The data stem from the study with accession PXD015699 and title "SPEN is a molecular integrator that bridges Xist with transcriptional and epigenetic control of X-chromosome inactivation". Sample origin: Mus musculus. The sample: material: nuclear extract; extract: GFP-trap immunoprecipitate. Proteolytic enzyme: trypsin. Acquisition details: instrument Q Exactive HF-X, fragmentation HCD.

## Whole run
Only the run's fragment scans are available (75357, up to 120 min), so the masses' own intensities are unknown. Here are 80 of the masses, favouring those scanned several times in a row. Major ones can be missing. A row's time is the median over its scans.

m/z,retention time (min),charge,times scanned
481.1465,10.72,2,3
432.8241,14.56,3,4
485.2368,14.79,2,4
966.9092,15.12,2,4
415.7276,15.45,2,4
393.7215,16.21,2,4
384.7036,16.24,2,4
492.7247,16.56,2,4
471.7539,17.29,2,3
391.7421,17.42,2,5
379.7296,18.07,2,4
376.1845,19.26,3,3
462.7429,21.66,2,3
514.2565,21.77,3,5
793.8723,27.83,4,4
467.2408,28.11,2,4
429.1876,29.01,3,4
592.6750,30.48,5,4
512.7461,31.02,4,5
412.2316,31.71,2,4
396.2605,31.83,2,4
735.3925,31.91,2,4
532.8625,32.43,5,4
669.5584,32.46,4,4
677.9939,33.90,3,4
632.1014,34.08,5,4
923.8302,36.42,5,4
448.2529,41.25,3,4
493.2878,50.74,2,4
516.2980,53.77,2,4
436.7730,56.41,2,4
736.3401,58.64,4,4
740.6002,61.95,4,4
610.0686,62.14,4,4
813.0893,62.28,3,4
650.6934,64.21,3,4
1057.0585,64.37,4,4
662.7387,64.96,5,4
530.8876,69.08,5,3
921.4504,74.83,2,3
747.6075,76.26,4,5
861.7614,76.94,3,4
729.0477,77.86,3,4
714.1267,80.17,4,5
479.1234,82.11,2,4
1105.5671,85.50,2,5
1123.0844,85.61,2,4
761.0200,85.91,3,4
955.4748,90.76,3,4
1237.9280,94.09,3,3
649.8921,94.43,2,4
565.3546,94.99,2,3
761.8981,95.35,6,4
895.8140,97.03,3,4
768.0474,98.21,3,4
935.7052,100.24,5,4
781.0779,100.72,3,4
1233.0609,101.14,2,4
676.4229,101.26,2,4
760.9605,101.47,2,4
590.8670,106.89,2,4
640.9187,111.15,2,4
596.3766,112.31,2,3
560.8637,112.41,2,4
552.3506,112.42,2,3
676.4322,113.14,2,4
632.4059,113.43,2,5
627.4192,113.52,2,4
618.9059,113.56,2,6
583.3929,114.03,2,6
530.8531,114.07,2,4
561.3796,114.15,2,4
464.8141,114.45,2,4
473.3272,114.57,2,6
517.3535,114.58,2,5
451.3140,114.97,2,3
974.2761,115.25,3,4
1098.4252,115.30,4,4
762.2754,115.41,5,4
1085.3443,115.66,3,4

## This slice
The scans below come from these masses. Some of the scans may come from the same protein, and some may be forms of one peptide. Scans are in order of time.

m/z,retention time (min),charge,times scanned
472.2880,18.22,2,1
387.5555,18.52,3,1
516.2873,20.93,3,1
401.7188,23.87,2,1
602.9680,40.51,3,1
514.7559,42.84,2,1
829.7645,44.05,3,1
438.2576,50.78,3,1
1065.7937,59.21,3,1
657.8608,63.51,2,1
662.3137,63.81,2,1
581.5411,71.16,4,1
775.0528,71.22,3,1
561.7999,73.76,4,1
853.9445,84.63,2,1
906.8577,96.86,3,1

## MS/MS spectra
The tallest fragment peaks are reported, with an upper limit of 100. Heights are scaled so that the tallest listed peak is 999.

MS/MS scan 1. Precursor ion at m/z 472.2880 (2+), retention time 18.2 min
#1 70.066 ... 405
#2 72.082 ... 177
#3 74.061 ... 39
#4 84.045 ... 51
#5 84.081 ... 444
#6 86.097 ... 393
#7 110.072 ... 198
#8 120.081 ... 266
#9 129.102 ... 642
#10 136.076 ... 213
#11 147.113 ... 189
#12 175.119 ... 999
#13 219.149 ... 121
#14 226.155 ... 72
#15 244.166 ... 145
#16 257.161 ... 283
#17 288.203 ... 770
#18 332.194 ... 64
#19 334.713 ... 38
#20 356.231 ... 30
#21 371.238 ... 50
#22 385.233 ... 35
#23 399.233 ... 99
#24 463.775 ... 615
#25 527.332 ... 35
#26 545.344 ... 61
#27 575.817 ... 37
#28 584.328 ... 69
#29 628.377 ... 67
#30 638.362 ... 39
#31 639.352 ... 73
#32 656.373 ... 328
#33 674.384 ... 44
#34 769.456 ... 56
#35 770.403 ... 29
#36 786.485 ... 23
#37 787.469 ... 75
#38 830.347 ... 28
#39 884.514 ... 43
Peak identities:
| m/z | ion |
|---|---|
| 84.045 | immonium E-H2O |
| 84.081 | immonium K-NH3 |
| 86.097 | immonium L/I |
| 175.119 | y1 |
| 288.203 | y2 |
| 371.238 | a3 |
| 385.233 | b6 2+ |
| 399.233 | b3 |
| 463.775 | parent-NH3 2+ |
| 527.332 | b4 |
| 545.344 | y4 |
| 628.377 | a5 |
| 638.362 | b5-H2O |
| 639.352 | b5-NH3 |
| 656.373 | b5 |
| 674.384 | y5 |
| 769.456 | b6 |
| 787.469 | y6 |
Match: RLEKEIR, probability 99%
From: Hyaluronan mediated motility receptor (Hmmr, Q00547)

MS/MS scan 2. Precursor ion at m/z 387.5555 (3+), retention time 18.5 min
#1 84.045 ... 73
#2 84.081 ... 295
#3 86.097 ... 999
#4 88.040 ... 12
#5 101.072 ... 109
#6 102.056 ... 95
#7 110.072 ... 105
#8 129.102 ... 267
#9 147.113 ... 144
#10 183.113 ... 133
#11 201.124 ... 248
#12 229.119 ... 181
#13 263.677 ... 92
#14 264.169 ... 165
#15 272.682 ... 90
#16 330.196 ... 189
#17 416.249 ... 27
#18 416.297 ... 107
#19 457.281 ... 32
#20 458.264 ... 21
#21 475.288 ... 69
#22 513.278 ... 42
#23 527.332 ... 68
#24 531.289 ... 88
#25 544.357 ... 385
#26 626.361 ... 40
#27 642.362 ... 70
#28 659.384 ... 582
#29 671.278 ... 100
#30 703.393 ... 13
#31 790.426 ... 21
Peak identities:
| m/z | ion |
|---|---|
| 84.045 | immonium E-H2O |
| 84.081 | immonium K-NH3 |
| 86.097 | immonium L/I |
| 102.056 | immonium E |
| 129.102 | y1-H2O |
| 147.113 | y1 |
| 201.124 | y2-NH3 |
| 457.281 | y4-H2O |
| 458.264 | b4 |
| 475.288 | y4 |
| 703.393 | y6 |
| 790.426 | y7 |
Match: KELSEVEKAK, probability 90%
From: Lysine-specific demethylase 2A (Kdm2a, P59997)

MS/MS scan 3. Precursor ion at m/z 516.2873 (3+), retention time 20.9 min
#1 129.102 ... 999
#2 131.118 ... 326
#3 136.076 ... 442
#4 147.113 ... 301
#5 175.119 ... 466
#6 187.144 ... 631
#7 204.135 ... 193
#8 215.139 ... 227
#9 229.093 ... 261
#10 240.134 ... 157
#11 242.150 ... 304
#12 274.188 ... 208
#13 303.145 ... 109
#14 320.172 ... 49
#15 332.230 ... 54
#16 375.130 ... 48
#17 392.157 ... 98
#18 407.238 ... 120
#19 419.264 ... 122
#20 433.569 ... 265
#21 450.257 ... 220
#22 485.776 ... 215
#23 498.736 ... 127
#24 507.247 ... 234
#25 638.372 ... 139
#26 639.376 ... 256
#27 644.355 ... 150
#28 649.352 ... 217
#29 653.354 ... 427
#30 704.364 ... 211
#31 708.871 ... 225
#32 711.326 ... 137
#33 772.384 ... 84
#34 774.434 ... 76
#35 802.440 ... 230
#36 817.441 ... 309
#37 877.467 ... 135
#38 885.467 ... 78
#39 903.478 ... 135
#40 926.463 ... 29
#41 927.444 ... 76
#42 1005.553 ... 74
Peak identities:
| m/z | ion |
|---|---|
| 129.102 | y1-H2O |
| 147.113 | y1 |
| 204.135 | y2 |
| 242.150 | b2 |
| 332.230 | y3 |
| 419.264 | y4 |
| 644.355 | y12-H2O 2+ |
| 649.352 | y6 |
| 653.354 | y12 2+ |
| 708.871 | y13-NH3 2+ |
| 877.467 | y8 |
| 1005.553 | y9 |
Match: LQATQKDLTESKGK, probability 99%
From: Hyaluronan mediated motility receptor (Hmmr, Q00547)

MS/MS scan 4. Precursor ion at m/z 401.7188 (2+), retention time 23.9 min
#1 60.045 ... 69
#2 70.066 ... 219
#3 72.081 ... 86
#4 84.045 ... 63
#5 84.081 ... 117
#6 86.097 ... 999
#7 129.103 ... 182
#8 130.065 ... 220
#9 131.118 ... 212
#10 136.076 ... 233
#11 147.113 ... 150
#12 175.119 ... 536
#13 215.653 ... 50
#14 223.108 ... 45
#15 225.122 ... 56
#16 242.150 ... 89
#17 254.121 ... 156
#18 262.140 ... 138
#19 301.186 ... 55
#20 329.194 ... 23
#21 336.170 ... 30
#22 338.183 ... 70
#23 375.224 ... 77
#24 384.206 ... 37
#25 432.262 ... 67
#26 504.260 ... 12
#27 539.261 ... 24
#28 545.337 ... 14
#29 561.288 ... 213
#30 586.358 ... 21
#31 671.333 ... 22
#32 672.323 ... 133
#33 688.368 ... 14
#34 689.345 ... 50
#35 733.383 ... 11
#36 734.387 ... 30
Peak identities:
| m/z | ion |
|---|---|
| 84.045 | immonium E-H2O |
| 84.081 | immonium K-NH3 |
| 86.097 | immonium L/I |
| 129.103 | y1-H2O |
| 147.113 | y1 |
| 225.122 | b2-NH3 |
| 242.150 | b2 |
| 262.140 | y2 |
| 336.170 | y6-H2O 2+ |
| 375.224 | y3 |
| 504.260 | y4 |
| 561.288 | y5 |
| 671.333 | y6-H2O |
| 672.323 | y6-NH3 |
| 689.345 | y6 |
Match: LQGELDK, probability 99%
From: Hyaluronan mediated motility receptor (Hmmr, Q00547)

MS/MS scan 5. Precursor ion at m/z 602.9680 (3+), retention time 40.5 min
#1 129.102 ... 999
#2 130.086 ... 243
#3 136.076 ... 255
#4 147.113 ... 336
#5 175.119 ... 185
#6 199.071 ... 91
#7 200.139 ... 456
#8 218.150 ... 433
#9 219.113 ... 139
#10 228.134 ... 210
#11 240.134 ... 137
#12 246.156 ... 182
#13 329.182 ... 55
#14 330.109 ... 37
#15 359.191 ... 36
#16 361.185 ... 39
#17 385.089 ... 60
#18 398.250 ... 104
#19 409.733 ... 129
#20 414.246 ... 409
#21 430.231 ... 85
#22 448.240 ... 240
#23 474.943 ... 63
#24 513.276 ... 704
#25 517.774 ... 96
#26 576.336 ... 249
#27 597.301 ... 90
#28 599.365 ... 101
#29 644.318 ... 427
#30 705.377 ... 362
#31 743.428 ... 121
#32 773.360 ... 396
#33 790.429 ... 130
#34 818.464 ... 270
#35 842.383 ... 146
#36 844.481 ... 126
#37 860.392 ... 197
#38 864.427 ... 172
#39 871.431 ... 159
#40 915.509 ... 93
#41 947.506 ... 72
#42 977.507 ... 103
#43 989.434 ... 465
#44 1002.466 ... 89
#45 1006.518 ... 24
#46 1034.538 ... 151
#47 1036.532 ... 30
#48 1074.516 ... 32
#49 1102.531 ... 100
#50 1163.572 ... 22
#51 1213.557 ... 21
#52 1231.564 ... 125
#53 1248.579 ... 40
Peak identities:
| m/z | ion |
|---|---|
| 129.102 | y1-H2O |
| 130.086 | y1-NH3 |
| 147.113 | y1 |
| 200.139 | y2-H2O |
| 218.150 | y2 |
| 329.182 | y3-H2O |
| 359.191 | EKT internal |
| 398.250 | b3 |
| 409.733 | y7 2+ |
| 430.231 | y4-H2O |
| 448.240 | y4 |
| 513.276 | b4 |
| 517.774 | y9 2+ |
| 576.336 | y5 |
| 644.318 | b5 |
| 705.377 | y6 |
| 773.360 | b6 |
| 818.464 | y7 |
| 842.383 | b7-H2O |
| 860.392 | b7 |
| 947.506 | y8 |
| 989.434 | b8 |
| 1034.538 | y9 |
| 1102.531 | b9 |
| 1163.572 | y10 |
| 1213.557 | b10-H2O |
| 1231.564 | b10 |
Match: RIQDMESELEKTEAK, probability 99%
From: Hyaluronan mediated motility receptor (Hmmr, Q00547)

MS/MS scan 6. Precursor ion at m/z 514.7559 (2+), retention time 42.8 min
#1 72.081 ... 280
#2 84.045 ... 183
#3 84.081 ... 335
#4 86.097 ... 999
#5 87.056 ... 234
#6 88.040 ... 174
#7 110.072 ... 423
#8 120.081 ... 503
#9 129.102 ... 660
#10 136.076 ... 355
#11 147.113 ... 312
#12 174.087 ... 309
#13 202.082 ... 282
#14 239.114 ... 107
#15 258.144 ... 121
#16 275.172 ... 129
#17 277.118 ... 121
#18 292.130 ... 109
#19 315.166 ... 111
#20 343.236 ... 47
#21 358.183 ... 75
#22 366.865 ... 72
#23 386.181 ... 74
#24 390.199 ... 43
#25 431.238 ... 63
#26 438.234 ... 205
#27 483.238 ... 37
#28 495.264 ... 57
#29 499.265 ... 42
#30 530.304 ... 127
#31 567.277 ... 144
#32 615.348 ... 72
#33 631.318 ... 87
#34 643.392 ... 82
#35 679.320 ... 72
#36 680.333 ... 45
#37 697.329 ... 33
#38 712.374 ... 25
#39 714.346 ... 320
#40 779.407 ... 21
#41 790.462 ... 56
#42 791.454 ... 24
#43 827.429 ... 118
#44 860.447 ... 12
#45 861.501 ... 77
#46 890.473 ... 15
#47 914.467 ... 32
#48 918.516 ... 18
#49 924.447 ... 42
Peak identities: none
Match: unidentified

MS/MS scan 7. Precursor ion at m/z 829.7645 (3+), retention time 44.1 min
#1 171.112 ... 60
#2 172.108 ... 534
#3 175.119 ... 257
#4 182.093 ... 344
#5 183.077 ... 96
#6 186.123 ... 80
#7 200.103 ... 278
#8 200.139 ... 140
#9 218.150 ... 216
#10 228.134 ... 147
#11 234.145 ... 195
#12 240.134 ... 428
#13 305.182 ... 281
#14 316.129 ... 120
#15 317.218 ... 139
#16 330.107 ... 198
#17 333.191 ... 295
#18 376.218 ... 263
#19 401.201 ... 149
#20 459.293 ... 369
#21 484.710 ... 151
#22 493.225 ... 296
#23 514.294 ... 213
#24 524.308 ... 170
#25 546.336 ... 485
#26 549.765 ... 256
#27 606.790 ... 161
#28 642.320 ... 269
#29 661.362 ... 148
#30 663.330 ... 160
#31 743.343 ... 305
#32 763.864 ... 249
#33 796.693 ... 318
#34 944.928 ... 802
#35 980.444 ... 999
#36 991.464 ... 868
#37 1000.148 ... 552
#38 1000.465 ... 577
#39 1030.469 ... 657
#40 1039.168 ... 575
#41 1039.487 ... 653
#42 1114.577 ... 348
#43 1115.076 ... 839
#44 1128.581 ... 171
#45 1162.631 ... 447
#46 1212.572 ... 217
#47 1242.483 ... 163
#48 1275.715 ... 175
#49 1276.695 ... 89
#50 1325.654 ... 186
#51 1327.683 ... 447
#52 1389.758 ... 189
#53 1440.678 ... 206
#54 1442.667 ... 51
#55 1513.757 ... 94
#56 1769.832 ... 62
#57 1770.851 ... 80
Peak identities:
| m/z | ion |
|---|---|
| 200.139 | y2-H2O |
| 218.150 | y2 |
| 305.182 | y3 |
| 376.218 | y4 |
| 484.710 | b8-NH3 2+ |
| 493.225 | b8 2+ |
| 524.308 | y10 2+ |
| 549.765 | b9 2+ |
| 606.790 | b10 2+ |
| 663.330 | b11 2+ |
| 743.343 | b6 |
| 1114.577 | y20-NH3 2+ |
| 1115.076 | y20-NH3 2+ iso1 |
| 1162.631 | y11 |
| 1212.572 | b10 |
| 1275.715 | y12 |
| 1325.654 | b11 |
| 1389.758 | y13 |
| 1440.678 | b12 |
Match: NQRESQQNLNIDKDTTLLASAK, probability 90%
From: Hyaluronan mediated motility receptor (Hmmr, Q00547)

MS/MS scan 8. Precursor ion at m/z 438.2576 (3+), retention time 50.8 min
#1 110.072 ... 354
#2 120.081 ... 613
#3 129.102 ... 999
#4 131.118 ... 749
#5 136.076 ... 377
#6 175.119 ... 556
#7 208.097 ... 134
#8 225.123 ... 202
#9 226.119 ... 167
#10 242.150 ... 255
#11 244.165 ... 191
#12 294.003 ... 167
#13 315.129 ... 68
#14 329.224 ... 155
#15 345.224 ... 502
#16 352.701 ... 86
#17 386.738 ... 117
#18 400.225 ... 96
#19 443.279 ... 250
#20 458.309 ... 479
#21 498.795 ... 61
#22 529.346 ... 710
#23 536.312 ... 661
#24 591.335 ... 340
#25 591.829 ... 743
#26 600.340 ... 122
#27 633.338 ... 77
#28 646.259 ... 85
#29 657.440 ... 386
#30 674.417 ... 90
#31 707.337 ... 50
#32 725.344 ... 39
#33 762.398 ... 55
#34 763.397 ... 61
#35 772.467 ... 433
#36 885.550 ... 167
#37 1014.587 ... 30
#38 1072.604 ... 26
Against scan 4, the neutral mass is about 510.33 Da heavier. Shared peaks include that scan's b2. Moved by the same mass: scan 4's y1 to 657.440 (y6 here), y2 to 772.467 (y7 here), y3 to 885.550 (y8 here), y4 to 1014.587 (y9 here).
Peak identities:
| m/z | ion |
|---|---|
| 175.119 | y1 |
| 225.123 | b2-NH3 |
| 242.150 | b2 |
| 315.129 | QGE internal |
| 329.224 | y6 2+ |
| 345.224 | y3 |
| 386.738 | y7 2+ |
| 443.279 | y8 2+ |
| 458.309 | y4 |
| 498.795 | y9-H2O 2+ |
| 529.346 | y5 |
| 536.312 | y10 2+ |
| 591.335 | y11-H2O 2+ |
| 591.829 | y11-NH3 2+ |
| 600.340 | y11 2+ |
| 657.440 | y6 |
| 772.467 | y7 |
| 885.550 | y8 |
| 1014.587 | y9 |
Match: LQGELDKALGIR, probability 99%
From: Hyaluronan mediated motility receptor (Hmmr, Q00547)

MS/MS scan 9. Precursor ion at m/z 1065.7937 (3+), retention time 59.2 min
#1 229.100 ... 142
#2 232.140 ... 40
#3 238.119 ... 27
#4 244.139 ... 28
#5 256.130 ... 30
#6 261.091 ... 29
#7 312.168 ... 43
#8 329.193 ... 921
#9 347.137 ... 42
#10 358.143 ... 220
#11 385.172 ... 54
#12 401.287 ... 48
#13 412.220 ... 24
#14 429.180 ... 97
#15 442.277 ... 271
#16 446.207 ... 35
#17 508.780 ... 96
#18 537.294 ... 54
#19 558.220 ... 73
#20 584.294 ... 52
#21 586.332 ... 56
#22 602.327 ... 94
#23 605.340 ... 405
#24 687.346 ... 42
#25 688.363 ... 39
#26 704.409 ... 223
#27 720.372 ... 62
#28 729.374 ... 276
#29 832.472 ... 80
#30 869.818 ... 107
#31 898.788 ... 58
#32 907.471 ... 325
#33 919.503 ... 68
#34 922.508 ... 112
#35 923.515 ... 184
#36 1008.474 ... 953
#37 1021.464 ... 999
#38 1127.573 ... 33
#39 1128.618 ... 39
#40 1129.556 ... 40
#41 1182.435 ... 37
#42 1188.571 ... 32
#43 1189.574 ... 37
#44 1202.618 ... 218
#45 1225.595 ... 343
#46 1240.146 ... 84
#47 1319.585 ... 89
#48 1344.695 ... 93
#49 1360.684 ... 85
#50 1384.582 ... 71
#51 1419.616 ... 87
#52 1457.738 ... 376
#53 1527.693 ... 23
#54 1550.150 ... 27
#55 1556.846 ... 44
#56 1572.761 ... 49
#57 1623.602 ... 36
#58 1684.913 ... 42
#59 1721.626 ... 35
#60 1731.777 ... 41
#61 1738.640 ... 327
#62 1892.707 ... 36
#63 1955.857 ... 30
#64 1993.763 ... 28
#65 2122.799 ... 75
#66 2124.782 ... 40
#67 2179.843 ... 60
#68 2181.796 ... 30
Peak identities:
| m/z | ion |
|---|---|
| 232.140 | y2 |
| 238.119 | PGT-H2O internal |
| 244.139 | b2 |
| 256.130 | PGT internal |
| 312.168 | y3-NH3 |
| 329.193 | y3 |
| 385.172 | TGEP internal |
| 412.220 | PSQV internal |
| 442.277 | y4 |
| 508.780 | y9 2+ |
| 537.294 | y10 2+ |
| 605.340 | y5 |
| 688.363 | PSQVYL internal |
| 704.409 | y6 |
| 720.372 | y14-H2O 2+ |
| 729.374 | y14 2+ |
| 832.472 | y7 |
| 869.818 | b16 2+ |
| 919.503 | y8 |
| 1202.618 | y11 |
| 1360.684 | y13 |
| 1457.738 | y14 |
| 1572.761 | y15 |
| 1623.602 | b15 |
| 1721.626 | b16-NH3 |
| 1738.640 | b16 |
| 1892.707 | b18 |
| 1993.763 | b19 |
| 2122.799 | b20 |
| 2179.843 | b21 |
Match: SRTCE[-18.0106]TGEPM[+15.9949]EAETCDPGTEGPSQVYLPGR, probability 15% or SRTCETGE[-18.0106]PM[+15.9949]EAETCDPGTEGPSQVYLPGR, probability 15% or SRTCETGEPM[+15.9949]E[-18.0106]AETCDPGTEGPSQVYLPGR, probability 15% or SRTCETGEPM[+15.9949]EAE[-18.0106]TCDPGTEGPSQVYLPGR, probability 15%
From: Glutamate-rich WD repeat-containing protein 1 (Grwd1, Q810D6), if the peptide is right

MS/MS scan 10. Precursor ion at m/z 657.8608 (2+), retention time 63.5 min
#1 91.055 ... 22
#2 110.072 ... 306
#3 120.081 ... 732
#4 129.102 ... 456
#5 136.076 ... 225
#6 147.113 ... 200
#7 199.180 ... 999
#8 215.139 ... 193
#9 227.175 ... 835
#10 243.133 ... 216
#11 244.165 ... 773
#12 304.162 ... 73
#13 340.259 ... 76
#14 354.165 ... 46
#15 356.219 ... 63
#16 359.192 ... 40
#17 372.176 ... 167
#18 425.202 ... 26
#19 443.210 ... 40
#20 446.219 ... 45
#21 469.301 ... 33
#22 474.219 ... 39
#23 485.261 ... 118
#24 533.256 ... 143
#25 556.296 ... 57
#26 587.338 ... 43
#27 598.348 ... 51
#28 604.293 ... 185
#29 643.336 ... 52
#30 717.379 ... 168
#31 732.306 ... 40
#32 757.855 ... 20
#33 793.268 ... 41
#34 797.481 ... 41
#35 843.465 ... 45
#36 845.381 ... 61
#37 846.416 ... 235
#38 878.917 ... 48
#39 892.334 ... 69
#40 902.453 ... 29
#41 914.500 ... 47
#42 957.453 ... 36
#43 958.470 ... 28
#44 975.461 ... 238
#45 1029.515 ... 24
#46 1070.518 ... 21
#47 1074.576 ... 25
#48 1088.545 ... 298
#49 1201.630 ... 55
Peak identities:
| m/z | ion |
|---|---|
| 129.102 | y1-H2O |
| 147.113 | y1 |
| 199.180 | a2 |
| 215.139 | LE-CO internal |
| 227.175 | b2 |
| 243.133 | LE internal |
| 244.165 | y2 |
| 340.259 | b3 |
| 354.165 | LEE-H2O internal |
| 356.219 | LLE internal |
| 359.192 | y3 |
| 372.176 | LEE internal |
| 443.210 | EELA internal |
| 446.219 | y4 |
| 469.301 | b4 |
| 485.261 | LLEE internal |
| 533.256 | y5 |
| 598.348 | b5 |
| 604.293 | y6 |
| 717.379 | y7 |
| 846.416 | y8 |
| 957.453 | y9-H2O |
| 975.461 | y9 |
| 1088.545 | y10 |
| 1201.630 | y11 |
Match: ILLEELASSDPK, probability 99%
From: Lysine-specific demethylase 2A (Kdm2a, P59997)

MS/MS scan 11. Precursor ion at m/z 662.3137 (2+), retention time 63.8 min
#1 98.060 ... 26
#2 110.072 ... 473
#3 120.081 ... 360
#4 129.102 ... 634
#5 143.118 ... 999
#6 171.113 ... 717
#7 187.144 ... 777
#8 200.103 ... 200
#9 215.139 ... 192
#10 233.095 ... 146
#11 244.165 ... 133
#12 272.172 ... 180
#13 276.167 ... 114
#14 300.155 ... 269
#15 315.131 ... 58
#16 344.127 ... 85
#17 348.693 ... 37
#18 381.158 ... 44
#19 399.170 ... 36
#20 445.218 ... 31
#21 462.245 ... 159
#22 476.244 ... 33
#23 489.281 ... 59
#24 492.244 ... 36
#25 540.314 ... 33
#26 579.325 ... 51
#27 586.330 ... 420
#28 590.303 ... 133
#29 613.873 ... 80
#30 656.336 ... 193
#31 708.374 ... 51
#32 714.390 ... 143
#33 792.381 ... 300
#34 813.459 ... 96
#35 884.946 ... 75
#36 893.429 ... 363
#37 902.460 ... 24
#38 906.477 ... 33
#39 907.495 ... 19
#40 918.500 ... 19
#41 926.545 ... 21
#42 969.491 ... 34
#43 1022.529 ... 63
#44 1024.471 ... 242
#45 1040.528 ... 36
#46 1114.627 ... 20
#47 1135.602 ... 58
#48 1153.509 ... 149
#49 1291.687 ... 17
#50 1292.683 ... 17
Peak identities:
| m/z | ion |
|---|---|
| 143.118 | a2 |
| 171.113 | b2 |
| 200.103 | AQ internal |
| 233.095 | MT internal |
| 276.167 | y2 |
| 300.155 | b3 |
| 445.218 | y3-NH3 |
| 462.245 | y3 |
| 590.303 | y4 |
| 792.381 | y6 |
| 893.429 | y7 |
| 1024.471 | y8 |
| 1153.509 | y9 |
Match: GIEMTMAQWTR, probability 99%
From: Lysine-specific demethylase 2A (Kdm2a, P59997)

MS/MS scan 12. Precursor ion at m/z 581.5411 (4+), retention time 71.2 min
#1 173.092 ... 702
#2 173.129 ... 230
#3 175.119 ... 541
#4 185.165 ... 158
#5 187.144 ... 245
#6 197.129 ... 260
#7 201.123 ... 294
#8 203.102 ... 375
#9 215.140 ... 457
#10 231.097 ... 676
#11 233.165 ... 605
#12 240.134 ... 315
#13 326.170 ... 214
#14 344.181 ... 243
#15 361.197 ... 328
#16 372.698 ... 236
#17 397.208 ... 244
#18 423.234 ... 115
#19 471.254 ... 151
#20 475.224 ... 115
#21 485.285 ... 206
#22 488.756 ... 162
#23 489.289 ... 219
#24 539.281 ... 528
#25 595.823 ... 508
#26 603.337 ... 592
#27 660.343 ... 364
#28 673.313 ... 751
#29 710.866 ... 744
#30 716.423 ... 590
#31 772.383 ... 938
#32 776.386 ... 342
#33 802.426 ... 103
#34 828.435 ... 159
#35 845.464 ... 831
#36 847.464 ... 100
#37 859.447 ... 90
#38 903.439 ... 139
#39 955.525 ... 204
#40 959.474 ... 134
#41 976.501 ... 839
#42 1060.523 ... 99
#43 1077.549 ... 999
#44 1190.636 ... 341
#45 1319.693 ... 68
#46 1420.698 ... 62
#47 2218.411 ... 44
Peak identities:
| m/z | ion |
|---|---|
| 173.092 | b2 |
| 175.119 | y1 |
| 187.144 | LT-CO internal |
| 197.129 | LT-H2O internal |
| 203.102 | TE-CO internal |
| 215.140 | LT internal |
| 231.097 | TE internal |
| 326.170 | y7 3+ |
| 344.181 | TEL internal |
| 361.197 | y2 |
| 423.234 | y6 2+ |
| 471.254 | KENV internal |
| 475.224 | MTEL internal |
| 488.756 | y7 2+ |
| 489.289 | y3 |
| 539.281 | y8 2+ |
| 595.823 | y9 2+ |
| 603.337 | y4 |
| 660.343 | y10 2+ |
| 673.313 | b6 |
| 710.866 | y11 2+ |
| 716.423 | y5 |
| 772.383 | b7 |
| 776.386 | y12 2+ |
| 828.435 | y6-NH3 |
| 845.464 | y6 |
| 903.439 | b8 |
| 959.474 | y7-NH3 |
| 976.501 | y7 |
| 1060.523 | y8-NH3 |
| 1077.549 | y8 |
| 1190.636 | y9 |
| 1319.693 | y10 |
Match: TAEKENVMTELTMEINKWR, probability 99%
From: Hyaluronan mediated motility receptor (Hmmr, Q00547)

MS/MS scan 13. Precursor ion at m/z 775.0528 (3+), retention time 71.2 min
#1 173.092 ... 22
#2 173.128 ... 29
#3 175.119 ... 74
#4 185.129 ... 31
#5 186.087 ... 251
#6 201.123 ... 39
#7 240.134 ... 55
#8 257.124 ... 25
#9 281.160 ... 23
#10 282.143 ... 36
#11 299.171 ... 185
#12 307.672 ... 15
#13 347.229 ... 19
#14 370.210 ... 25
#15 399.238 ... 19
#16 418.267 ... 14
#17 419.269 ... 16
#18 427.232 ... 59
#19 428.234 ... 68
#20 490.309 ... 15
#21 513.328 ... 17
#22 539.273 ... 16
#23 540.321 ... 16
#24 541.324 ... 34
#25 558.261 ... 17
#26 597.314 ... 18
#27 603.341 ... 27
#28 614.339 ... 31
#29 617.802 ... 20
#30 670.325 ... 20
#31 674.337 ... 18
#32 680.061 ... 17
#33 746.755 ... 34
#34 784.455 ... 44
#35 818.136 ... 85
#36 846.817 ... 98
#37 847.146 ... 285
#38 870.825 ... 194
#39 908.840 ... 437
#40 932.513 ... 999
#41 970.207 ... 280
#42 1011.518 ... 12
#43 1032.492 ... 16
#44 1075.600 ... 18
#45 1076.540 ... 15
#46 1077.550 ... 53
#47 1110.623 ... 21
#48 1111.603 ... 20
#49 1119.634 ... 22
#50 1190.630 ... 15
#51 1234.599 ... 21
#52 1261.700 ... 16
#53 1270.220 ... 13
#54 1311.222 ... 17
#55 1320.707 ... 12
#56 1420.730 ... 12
The same neutral mass as scan 12, in a different charge state and at about the same time. Recurring here: scan 12's b2, y1, y4, y8, y8 2+ and y9.
Peak identities:
| m/z | ion |
|---|---|
| 173.092 | b2 |
| 175.119 | y1 |
| 539.273 | y8 2+ |
| 558.261 | b10-H2O 2+ |
| 603.341 | y4 |
| 674.337 | b12 2+ |
| 1011.518 | y16 2+ |
| 1077.550 | y8 |
| 1190.630 | y9 |
| 1420.730 | y11 |
Match: TAEKENVMTELTMEINKWR, probability 90%
From: Hyaluronan mediated motility receptor (Hmmr, Q00547)

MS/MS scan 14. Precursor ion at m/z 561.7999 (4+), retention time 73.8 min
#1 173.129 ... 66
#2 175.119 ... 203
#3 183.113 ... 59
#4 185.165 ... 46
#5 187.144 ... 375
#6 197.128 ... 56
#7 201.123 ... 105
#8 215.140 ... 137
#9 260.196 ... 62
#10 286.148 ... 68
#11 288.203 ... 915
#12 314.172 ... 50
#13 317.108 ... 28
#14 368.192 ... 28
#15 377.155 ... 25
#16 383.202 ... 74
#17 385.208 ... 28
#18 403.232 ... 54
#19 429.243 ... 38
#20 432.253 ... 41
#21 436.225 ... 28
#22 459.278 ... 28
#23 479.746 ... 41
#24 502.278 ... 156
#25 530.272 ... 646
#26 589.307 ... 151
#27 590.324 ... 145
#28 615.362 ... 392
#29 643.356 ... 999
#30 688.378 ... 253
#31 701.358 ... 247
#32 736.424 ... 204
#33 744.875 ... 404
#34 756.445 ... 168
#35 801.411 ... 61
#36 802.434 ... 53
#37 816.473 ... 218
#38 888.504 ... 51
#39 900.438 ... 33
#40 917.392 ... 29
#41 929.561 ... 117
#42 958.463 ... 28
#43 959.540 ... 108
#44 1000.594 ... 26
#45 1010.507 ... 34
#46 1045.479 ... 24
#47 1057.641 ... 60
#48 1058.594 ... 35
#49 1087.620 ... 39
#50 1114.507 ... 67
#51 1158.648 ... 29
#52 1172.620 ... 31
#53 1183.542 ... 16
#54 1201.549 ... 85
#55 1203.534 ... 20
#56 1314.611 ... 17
Peak identities:
| m/z | ion |
|---|---|
| 173.129 | LS-CO internal |
| 175.119 | y1 |
| 183.113 | LS-H2O internal |
| 201.123 | LS internal |
| 286.148 | b2 |
| 288.203 | y2 |
| 317.108 | SGGD internal |
| 383.202 | b3 |
| 403.232 | y3 |
| 502.278 | a4 |
| 530.272 | b4 |
| 589.307 | y4 |
| 615.362 | a5 |
| 643.356 | b5 |
| 688.378 | y5 |
| 701.358 | y13 2+ |
| 744.875 | y14 2+ |
| 756.445 | b6 |
| 801.411 | y15 2+ |
| 816.473 | y6 |
| 929.561 | y7 |
| 1000.594 | y8 |
Match: REPFLLSGGDDGALKVWDLR, probability 99%
From: Glutamate-rich WD repeat-containing protein 1 (Grwd1, Q810D6)

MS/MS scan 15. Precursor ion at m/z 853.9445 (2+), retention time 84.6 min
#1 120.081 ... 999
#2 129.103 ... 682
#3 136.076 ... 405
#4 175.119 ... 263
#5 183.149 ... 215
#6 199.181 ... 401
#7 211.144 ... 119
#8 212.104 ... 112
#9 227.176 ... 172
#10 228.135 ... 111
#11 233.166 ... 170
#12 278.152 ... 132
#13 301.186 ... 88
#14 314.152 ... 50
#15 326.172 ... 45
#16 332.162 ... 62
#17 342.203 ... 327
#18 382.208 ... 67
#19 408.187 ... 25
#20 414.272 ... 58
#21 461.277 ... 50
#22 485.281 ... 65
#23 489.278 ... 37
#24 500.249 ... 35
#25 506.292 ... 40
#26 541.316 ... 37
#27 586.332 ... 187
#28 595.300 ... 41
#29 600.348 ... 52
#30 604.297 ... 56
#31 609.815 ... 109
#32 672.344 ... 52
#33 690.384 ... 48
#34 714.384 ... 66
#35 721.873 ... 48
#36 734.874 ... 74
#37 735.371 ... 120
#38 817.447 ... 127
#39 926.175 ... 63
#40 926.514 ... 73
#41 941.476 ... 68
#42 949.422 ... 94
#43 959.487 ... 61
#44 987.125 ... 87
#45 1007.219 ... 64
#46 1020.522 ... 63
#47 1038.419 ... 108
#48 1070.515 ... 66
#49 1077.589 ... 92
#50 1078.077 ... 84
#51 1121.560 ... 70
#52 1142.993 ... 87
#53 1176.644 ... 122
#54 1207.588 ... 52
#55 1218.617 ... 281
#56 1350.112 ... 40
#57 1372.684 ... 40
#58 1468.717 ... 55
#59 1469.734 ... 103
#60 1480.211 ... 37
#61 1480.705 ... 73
Peak identities: none
Match: unknown

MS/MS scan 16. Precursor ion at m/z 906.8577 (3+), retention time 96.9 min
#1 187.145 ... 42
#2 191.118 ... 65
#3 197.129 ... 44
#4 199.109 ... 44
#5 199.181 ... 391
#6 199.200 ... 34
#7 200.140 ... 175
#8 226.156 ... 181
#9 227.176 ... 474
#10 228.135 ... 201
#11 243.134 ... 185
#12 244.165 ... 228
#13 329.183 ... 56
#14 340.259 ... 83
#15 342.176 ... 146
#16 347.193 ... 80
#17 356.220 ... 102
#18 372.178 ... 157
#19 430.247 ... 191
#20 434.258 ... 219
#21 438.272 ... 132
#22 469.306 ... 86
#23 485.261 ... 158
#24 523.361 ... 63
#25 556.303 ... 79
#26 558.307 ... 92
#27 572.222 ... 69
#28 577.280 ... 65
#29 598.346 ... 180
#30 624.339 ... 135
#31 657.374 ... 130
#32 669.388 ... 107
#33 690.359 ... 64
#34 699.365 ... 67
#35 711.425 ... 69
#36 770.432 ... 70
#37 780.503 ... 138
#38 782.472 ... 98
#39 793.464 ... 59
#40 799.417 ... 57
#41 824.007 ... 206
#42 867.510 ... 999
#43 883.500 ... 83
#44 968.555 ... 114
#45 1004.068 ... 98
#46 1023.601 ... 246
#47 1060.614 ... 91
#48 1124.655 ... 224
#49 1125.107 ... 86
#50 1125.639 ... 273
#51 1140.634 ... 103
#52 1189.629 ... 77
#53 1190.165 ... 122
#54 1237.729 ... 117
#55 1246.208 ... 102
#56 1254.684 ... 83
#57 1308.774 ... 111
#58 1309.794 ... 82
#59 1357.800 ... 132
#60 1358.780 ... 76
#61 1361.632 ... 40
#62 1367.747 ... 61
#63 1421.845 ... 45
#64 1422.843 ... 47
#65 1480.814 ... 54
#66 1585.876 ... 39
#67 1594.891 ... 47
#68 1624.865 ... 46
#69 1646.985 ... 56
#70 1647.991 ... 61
Peak identities:
| m/z | ion |
|---|---|
| 197.129 | VP internal |
| 199.181 | a2 |
| 200.140 | VQ-CO internal |
| 226.156 | y2-H2O |
| 227.176 | b2 |
| 228.135 | VQ internal |
| 243.134 | LE internal |
| 244.165 | y2 |
| 329.183 | y5 2+ |
| 340.259 | b3 |
| 356.220 | LLE internal |
| 372.178 | LEE internal |
| 430.247 | y3 |
| 434.258 | y7 2+ |
| 438.272 | PIVQ internal |
| 469.306 | b4 |
| 485.261 | LLEE internal |
| 523.361 | PKLAL internal |
| 558.307 | y4 |
| 598.346 | b5 |
| 657.374 | y5 |
| 711.425 | b6 |
| 782.472 | b7 |
| 824.007 | y15 2+ |
| 867.510 | y7 |
| 968.555 | y18 2+ |
| 1004.068 | y19 2+ |
| 1023.601 | y9 |
| 1060.614 | y20 2+ |
| 1124.655 | y10 |
| 1189.629 | y22 2+ |
| 1237.729 | y11 |
| 1246.208 | y23 2+ |
| 1308.774 | y12 |
| 1421.845 | y13 |
| 1422.843 | y13 iso1 |
| 1480.814 | b14 |
| 1646.985 | y15 |
| 1647.991 | y15 iso1 |
Match: ILLEELASSDPKLALTGVPIVQWPK as its M+1 isotope, probability 99%
From: Lysine-specific demethylase 2A (Kdm2a, P59997)

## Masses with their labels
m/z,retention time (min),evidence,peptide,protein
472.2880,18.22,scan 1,RLEKEIR,Hmmr
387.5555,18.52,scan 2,KELSEVEKAK,Kdm2a
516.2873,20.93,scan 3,LQATQKDLTESKGK,Hmmr
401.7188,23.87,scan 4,LQGELDK,Hmmr
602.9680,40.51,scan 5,RIQDMESELEKTEAK,Hmmr
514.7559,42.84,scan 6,not assigned,-
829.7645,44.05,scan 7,NQRESQQNLNIDKDTTLLASAK,Hmmr
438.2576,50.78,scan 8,LQGELDKALGIR,Hmmr
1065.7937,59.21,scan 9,SRTCE[-18.0106]TGEPM[+15.9949]EAETCDPGTEGPSQVYLPGR (only a guess),"Grwd1, if the peptide is right"
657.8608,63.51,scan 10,ILLEELASSDPK,Kdm2a
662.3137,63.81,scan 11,GIEMTMAQWTR,Kdm2a
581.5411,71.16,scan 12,TAEKENVMTELTMEINKWR,Hmmr
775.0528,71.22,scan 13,TAEKENVMTELTMEINKWR,Hmmr
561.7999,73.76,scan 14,REPFLLSGGDDGALKVWDLR,Grwd1
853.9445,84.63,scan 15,not assigned,-
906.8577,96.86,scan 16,ILLEELASSDPKLALTGVPIVQWPK as its M+1 isotope,Kdm2a

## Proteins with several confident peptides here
- Scans 1, 3, 4, 5, 7, 8, 12 and 13: 7 peptides of Hyaluronan mediated motility receptor (Hmmr, Q00547). These scans cover residues 46-67, 87-93, 105-119, 196-209, 646-664 and 756-767 of its 794 residues.
- Scans 2, 10, 11 and 16: 4 peptides of Lysine-specific demethylase 2A (Kdm2a, P59997). These scans cover residues 118-128, 494-518 and 784-793 of its 1161 residues.